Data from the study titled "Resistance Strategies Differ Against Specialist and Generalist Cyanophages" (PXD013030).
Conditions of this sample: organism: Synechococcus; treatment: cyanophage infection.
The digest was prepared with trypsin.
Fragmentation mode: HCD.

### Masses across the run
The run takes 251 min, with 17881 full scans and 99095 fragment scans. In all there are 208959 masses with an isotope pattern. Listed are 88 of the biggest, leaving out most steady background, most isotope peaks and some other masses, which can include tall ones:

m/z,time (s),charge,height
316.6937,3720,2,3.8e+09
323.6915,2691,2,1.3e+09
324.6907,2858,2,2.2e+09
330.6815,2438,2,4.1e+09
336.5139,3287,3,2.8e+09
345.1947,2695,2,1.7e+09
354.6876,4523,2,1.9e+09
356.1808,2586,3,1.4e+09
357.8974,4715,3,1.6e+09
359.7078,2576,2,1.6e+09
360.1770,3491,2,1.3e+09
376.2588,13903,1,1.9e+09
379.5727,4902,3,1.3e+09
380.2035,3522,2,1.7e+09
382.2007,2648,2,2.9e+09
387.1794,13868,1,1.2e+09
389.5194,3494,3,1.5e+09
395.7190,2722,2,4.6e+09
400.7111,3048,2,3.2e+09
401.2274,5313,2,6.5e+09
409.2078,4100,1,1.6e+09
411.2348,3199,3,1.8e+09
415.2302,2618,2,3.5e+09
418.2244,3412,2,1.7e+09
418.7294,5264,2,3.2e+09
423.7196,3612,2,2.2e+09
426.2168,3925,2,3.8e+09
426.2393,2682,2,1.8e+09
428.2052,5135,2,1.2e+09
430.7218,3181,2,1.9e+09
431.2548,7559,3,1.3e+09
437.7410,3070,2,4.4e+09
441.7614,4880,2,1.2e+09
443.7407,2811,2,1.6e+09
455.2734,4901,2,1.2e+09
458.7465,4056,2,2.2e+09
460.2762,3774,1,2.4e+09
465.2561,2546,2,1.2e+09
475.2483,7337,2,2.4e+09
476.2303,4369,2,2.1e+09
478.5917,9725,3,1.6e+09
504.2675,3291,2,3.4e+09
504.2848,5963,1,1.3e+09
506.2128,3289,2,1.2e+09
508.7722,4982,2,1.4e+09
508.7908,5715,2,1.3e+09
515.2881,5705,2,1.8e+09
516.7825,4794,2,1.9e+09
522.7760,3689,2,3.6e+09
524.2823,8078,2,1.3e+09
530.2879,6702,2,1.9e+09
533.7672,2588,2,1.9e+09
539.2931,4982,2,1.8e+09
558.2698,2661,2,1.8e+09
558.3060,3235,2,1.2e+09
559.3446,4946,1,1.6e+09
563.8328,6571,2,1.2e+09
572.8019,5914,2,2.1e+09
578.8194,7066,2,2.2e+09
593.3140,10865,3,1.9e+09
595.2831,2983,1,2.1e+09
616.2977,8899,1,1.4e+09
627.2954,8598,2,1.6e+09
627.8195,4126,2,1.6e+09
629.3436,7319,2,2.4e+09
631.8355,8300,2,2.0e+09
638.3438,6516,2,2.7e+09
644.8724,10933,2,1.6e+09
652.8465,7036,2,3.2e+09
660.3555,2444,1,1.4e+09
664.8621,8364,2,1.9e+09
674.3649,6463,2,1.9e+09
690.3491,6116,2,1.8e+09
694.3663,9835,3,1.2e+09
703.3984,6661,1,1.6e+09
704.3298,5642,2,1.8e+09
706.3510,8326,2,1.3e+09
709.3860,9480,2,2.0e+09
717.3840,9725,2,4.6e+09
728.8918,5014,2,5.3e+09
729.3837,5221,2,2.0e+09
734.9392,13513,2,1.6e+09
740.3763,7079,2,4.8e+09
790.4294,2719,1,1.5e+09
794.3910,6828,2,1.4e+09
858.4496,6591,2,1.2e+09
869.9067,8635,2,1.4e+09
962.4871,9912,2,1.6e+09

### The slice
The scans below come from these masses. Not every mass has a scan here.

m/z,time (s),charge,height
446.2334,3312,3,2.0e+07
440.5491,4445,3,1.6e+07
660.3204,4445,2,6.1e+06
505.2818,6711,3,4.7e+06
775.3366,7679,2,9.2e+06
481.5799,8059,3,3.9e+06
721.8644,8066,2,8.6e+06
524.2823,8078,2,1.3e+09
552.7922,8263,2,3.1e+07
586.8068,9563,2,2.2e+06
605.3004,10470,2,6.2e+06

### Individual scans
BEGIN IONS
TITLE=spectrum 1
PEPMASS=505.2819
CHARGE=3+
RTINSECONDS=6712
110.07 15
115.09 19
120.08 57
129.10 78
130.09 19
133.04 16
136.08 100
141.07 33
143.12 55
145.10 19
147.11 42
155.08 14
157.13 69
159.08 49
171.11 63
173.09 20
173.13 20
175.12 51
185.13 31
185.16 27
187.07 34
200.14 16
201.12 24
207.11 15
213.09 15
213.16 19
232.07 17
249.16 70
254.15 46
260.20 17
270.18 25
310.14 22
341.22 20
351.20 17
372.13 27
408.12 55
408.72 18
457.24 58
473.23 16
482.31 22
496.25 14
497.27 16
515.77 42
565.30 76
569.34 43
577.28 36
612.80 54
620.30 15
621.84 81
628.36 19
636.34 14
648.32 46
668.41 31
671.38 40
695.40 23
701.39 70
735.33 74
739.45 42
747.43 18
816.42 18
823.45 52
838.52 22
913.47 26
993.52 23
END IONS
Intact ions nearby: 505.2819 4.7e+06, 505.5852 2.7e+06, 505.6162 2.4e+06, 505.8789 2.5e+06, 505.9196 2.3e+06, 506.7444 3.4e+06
Candidate: ATVLVVDDEAAVRR
Confidence: 99%
Fragment assignments:
- 175.12: y1
- 351.20: y6++
- 408.72: y7++
- 515.77: y9++
- 565.30: y10++
- 621.84: y11++
- 671.38: y12++
- 173.09: b2
- 155.08: b2-H2O
- 254.15: b3-H2O
- 145.10: a2

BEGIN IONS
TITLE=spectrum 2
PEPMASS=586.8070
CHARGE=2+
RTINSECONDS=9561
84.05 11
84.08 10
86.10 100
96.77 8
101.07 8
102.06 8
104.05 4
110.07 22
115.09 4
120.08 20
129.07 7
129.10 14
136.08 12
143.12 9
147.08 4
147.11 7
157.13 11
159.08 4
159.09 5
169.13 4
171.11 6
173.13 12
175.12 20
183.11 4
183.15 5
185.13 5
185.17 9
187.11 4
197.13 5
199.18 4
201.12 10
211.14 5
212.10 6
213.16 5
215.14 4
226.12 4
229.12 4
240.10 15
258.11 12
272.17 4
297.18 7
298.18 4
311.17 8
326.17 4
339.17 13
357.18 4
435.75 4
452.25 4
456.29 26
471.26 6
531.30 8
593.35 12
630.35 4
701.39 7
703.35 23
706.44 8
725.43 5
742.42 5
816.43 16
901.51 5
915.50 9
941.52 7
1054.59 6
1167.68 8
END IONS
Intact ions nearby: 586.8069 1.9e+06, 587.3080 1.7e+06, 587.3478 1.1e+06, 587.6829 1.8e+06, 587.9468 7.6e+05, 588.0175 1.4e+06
Candidate: EQVLGDLGWR
Confidence: 99%
Fragment assignments:
- 175.12: y1
- 531.30: y4
- 703.35: y6
- 816.43: y7
- 915.50: y8
- 258.11: b2
- 357.18: b3
- 240.10: b2-H2O
- 339.17: b3-H2O
- 452.25: b4-H2O
- 102.06: a1
- 84.05: immonium E-H2O
- 86.10: immonium L/I
- 101.07: immonium Q
- 159.09: immonium W

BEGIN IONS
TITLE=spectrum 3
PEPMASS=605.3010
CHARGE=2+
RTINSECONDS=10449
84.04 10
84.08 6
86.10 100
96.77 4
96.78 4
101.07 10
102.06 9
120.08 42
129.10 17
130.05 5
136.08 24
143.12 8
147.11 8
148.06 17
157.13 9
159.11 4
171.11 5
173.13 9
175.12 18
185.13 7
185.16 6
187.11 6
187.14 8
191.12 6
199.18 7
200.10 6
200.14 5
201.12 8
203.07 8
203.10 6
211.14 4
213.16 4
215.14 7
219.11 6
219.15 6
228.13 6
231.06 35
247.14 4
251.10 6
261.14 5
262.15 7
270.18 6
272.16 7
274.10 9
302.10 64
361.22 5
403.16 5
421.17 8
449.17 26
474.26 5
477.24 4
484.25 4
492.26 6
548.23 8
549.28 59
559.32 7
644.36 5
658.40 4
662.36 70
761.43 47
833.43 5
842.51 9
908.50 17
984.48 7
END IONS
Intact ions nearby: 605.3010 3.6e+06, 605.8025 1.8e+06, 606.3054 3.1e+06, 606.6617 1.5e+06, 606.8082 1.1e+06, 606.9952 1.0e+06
Candidate: DDAFVLGMVSR
Confidence: 99%
Fragment assignments:
- 175.12: y1
- 262.15: y2
- 361.22: y3
- 492.26: y4
- 549.28: y5
- 662.36: y6
- 761.43: y7
- 908.50: y8
- 231.06: b2
- 302.10: b3
- 449.17: b4
- 548.23: b5
- 203.07: a2
- 274.10: a3
- 421.17: a4
- 143.12: internal LG-CO
- 159.11: internal VS-CO
- 171.11: internal LG
- 185.16: internal VL-CO
- 187.11: internal VS
- 191.12: internal AF-CO
- 213.16: internal VL
- 219.11: internal AF
- 219.15: internal FV-CO
- 247.14: internal FV
- 270.18: internal VLG
- 86.10: immonium L/I
- 120.08: immonium F

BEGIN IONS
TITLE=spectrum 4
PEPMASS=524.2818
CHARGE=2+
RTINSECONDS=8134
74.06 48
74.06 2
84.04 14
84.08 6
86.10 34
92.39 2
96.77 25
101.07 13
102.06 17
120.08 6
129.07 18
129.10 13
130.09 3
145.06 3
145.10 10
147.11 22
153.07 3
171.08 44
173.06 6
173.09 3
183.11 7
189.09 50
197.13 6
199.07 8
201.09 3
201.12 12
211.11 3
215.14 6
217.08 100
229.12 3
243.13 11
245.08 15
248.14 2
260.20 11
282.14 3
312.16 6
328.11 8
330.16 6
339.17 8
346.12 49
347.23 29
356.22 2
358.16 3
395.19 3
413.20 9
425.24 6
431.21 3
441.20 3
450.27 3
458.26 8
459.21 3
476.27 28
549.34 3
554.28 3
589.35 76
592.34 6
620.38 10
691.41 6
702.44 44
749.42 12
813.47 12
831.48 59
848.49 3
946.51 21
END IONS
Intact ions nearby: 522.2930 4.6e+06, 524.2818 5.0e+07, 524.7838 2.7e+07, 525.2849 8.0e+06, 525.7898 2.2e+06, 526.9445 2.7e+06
Candidate: TDEILESLK
Confidence: 99%
Fragment assignments:
- 147.11: y1
- 260.20: y2
- 347.23: y3
- 476.27: y4
- 589.35: y5
- 702.44: y6
- 831.48: y7
- 946.51: y8
- 217.08: b2
- 346.12: b3
- 459.21: b4
- 129.10: y1-H2O
- 130.09: y1-NH3
- 458.26: y4-H2O
- 813.47: y7-H2O
- 199.07: b2-H2O
- 328.11: b3-H2O
- 441.20: b4-H2O
- 554.28: b5-H2O
- 74.06: a1
- 189.09: a2
- 431.21: a4
- 183.11: internal SL-H2O
- 201.12: internal SL
- 215.14: internal EI-CO
- 243.13: internal EI
- 245.08: internal DE
- 312.16: internal LES-H2O
- 330.16: internal LES
- 356.22: internal EIL
- 358.16: internal DEI
- 84.04: immonium E-H2O
- 84.08: immonium K-NH3
- 86.10: immonium L/I
- 102.06: immonium E

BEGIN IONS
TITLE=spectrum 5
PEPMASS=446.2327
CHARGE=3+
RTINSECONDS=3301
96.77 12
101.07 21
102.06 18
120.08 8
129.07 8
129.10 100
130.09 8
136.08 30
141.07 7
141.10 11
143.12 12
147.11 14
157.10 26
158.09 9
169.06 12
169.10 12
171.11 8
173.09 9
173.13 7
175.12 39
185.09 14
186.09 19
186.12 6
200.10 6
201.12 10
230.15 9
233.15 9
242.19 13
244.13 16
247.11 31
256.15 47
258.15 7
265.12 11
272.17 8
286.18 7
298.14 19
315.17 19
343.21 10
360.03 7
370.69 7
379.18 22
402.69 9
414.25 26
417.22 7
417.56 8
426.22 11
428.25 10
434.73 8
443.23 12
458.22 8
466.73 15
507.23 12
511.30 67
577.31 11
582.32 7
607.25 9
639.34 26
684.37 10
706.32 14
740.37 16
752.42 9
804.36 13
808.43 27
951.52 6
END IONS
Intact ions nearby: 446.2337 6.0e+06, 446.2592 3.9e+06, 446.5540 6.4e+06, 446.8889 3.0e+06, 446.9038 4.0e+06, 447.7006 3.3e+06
Candidate: SPDTKPAEPAAPR
Confidence: 99%
Fragment assignments:
- 175.12: y1
- 272.17: y2
- 343.21: y3
- 414.25: y4
- 511.30: y5
- 256.15: y5++
- 808.43: y8
- 417.22: y12+++
- 185.09: b2
- 158.09: y1-NH3
- 157.10: a2
- 298.14: internal PAE
- 102.06: immonium E
- 417.56: y12+++ isotope

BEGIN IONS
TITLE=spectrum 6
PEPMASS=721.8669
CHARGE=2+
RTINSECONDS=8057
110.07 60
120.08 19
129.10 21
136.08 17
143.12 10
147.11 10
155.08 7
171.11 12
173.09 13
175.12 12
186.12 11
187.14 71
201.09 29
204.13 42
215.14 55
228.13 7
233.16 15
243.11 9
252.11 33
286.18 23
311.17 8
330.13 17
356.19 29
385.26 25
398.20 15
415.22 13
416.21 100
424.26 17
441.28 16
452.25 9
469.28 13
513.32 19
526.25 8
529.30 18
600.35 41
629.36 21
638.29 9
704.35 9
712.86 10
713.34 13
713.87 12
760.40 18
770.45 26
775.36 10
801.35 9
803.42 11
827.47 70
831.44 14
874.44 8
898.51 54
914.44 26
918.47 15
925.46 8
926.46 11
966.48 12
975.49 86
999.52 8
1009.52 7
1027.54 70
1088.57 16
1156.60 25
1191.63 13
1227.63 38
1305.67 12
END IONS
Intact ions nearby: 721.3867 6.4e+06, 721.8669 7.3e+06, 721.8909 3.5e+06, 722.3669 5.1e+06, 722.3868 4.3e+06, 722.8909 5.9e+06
Candidate: HNGSLEYLLPDGK
Confidence: 99%
Fragment assignments:
- 147.11: y1
- 204.13: y2
- 416.21: y4
- 529.30: y5
- 1191.63: y11
- 1305.67: y12
- 252.11: b2
- 638.29: b6
- 801.35: b7
- 914.44: b8
- 129.10: y1-H2O
- 186.12: y2-H2O
- 398.20: y4-H2O
- 1009.52: b9-H2O
- 712.86: precursor-H2O++
- 110.07: immonium H
- 136.08: immonium Y
Probably co-isolated: TLAEEAGGLSGAPLR [z=2] - y1 175.12, b2 215.14, b3 286.18, y3 385.26, b4 415.22, y5 513.32, y6 600.35, y8 770.45, y9 827.47, y10 898.51, y12 1156.60, y13 1227.63

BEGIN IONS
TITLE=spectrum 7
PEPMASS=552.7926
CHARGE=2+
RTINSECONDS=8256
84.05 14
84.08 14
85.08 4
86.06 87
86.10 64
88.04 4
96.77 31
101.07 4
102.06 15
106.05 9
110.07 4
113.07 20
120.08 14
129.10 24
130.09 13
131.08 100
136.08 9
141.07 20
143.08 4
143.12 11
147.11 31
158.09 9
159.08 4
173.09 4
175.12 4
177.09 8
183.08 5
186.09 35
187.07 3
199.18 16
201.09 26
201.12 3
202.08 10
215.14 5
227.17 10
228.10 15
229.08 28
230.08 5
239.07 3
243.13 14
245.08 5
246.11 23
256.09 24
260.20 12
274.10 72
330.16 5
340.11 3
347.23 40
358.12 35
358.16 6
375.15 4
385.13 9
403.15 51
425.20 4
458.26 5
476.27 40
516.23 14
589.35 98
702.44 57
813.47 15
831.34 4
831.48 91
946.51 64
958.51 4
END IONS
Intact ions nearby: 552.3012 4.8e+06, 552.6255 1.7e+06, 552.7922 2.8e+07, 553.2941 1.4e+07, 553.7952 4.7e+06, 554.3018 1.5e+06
Compared with scan 4, the neutral mass is about 57.02 Da heavier. The peaks in common include that scan's y1, y2, y3, y4, y5, y6, y7 and y8. Moved by the same mass: that scan's b2 to 274.10, b3 to 403.15, b4 to 516.23.
Candidate: (+57.02)-TDEILESLK
Confidence: 85%
Could also be: something unlisted, probability 15%
Fragment assignments:
- 147.11: y1
- 260.20: y2
- 347.23: y3
- 476.27: y4
- 589.35: y5
- 702.44: y6
- 831.48: y7
- 946.51: y8
- 159.08: b1
- 274.10: b2
- 403.15: b3
- 516.23: b4
- 129.10: y1-H2O
- 130.09: y1-NH3
- 458.26: y4-H2O
- 813.47: y7-H2O
- 256.09: b2-H2O
- 385.13: b3-H2O
- 131.08: a1
- 246.11: a2
- 375.15: a3
- 199.18: internal IL-CO
- 201.12: internal SL
- 215.14: internal EI-CO
- 227.17: internal IL
- 243.13: internal EI
- 245.08: internal DE
- 330.16: internal LES
- 358.16: internal DEI
- 84.05: immonium E-H2O
- 84.08: immonium K-NH3
- 86.10: immonium L/I
- 88.04: immonium D
- 102.06: immonium E

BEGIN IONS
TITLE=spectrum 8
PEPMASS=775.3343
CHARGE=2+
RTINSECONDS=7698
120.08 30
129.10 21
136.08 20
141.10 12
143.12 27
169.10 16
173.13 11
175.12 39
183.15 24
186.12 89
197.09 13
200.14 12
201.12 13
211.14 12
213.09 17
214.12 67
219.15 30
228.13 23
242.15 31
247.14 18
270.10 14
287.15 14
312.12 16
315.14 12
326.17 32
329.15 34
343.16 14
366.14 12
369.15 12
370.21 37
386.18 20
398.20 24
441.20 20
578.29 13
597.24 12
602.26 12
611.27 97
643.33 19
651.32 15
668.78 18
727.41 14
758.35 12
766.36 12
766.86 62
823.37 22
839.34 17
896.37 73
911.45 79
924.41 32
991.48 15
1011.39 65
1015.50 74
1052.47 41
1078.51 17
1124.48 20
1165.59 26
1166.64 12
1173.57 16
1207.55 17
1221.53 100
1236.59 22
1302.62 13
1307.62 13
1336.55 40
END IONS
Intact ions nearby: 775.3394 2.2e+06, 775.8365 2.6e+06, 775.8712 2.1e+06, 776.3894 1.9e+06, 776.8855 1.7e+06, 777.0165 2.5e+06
Candidate: NVDPLDGGGQFC(+57.02)DR
Confidence: 90%
Fragment assignments:
- 175.12: y1
- 597.24: y4
- 839.34: y7
- 896.37: y8
- 1011.39: y9
- 1124.48: y10
- 1221.53: y11
- 611.27: y11++
- 1336.55: y12
- 668.78: y12++
- 214.12: b2
- 329.15: b3
- 602.26: y11-H2O++
- 197.09: b2-NH3
- 312.12: b3-NH3
- 186.12: a2
- 183.15: internal PL-CO
- 211.14: internal PL
- 213.09: internal DP
- 326.17: internal DPL
- 343.16: internal LDGG
- 441.20: internal DPLD
- 120.08: immonium F

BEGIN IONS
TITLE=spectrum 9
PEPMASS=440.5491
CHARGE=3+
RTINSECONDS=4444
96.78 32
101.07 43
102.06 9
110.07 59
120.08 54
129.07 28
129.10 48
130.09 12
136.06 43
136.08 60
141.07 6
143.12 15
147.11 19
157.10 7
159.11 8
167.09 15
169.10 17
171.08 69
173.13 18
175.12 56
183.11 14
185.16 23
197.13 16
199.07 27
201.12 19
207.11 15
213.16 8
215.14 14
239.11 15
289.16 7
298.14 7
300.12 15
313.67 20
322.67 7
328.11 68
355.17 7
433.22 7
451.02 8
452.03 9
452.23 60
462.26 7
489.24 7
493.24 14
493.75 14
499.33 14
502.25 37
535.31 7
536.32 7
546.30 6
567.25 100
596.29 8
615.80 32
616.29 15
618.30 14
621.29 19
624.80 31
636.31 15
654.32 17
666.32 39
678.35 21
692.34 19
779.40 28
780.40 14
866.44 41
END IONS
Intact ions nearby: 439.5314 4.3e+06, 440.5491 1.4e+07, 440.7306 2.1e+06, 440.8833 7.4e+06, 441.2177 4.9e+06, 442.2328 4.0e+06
Candidate: AGSTHSLVDYNR
Confidence: 99%
Fragment assignments:
- 175.12: y1
- 289.16: y2
- 452.23: y3
- 567.25: y4
- 666.32: y5
- 779.40: y6
- 866.44: y7
- 502.25: y8++
- 596.29: y10++
- 624.80: y11++
- 129.07: b2
- 654.32: b7
- 493.24: y8-H2O++
- 615.80: y11-H2O++
- 616.29: y11-NH3++
- 636.31: b7-H2O
- 101.07: a2
- 173.13: internal SL-CO
- 183.11: internal SL-H2O
- 185.16: internal LV-CO
- 201.12: internal SL
- 213.16: internal LV
- 239.11: internal TH
- 110.07: immonium H
- 136.08: immonium Y
- 493.75: y8-H2O++ isotope

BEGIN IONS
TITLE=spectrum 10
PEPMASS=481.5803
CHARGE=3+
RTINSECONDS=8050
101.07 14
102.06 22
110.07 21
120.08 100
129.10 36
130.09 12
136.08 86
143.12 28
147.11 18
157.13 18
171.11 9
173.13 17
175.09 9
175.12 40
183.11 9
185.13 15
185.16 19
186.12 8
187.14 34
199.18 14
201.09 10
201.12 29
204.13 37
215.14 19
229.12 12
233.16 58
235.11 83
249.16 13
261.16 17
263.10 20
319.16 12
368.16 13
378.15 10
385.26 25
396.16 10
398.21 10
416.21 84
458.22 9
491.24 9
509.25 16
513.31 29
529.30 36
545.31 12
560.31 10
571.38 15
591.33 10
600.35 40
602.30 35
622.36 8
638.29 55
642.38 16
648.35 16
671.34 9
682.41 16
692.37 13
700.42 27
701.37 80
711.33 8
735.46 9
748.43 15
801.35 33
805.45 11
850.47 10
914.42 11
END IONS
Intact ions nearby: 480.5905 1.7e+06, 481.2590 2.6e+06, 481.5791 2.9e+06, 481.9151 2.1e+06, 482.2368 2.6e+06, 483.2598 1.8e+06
Same neutral mass as scan 6, at another charge and at about the same time. The peaks in common include that scan's b6, b7, y1, y2, y4 and y5.
Candidate: HNGSLEYLLPDGK
Confidence: 99%
Fragment assignments:
- 147.11: y1
- 204.13: y2
- 319.16: y3
- 416.21: y4
- 529.30: y5
- 642.38: y6
- 805.45: y7
- 396.16: b4
- 509.25: b5
- 638.29: b6
- 801.35: b7
- 129.10: y1-H2O
- 130.09: y1-NH3
- 186.12: y2-H2O
- 378.15: b4-H2O
- 491.24: b5-H2O
- 102.06: immonium E
- 110.07: immonium H
- 136.08: immonium Y

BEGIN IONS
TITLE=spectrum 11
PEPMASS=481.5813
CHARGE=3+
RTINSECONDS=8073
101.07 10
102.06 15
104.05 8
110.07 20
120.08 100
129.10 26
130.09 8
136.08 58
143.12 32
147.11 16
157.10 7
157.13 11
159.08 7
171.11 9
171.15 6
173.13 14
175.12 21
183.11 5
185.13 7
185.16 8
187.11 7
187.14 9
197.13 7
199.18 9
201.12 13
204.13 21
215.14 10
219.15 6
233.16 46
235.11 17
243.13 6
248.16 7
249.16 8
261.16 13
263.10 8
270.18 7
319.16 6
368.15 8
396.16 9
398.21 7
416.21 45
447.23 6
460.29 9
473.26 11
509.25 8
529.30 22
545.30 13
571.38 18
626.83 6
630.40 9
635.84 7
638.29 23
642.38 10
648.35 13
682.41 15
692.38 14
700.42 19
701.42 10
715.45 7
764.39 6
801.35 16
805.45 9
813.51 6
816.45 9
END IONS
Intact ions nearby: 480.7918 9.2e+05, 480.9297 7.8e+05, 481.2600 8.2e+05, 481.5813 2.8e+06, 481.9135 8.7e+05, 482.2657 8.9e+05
The same neutral mass as scan 6, in a different charge state and at about the same time. Shared peaks include that scan's b6, b7, y1, y2, y4 and y5.
Candidate: HNGSLEYLLPDGK
Confidence: 99%
Fragment assignments:
- 147.11: y1
- 204.13: y2
- 319.16: y3
- 416.21: y4
- 529.30: y5
- 642.38: y6
- 396.16: b4
- 509.25: b5
- 638.29: b6
- 801.35: b7
- 129.10: y1-H2O
- 130.09: y1-NH3
- 187.11: y2-NH3
- 398.21: y4-H2O
- 102.06: immonium E
- 110.07: immonium H
- 136.08: immonium Y

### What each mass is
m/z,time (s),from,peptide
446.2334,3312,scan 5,SPDTKPAEPAAPR
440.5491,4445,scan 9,AGSTHSLVDYNR
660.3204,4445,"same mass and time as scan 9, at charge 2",AGSTHSLVDYNR
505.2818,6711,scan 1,ATVLVVDDEAAVRR
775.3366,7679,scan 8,NVDPLDGGGQFC(+57.02)DR
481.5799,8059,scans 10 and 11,HNGSLEYLLPDGK
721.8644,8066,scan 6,HNGSLEYLLPDGK
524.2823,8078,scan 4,TDEILESLK
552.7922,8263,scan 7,(+57.02)-TDEILESLK
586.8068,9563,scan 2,EQVLGDLGWR
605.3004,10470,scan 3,DDAFVLGMVSR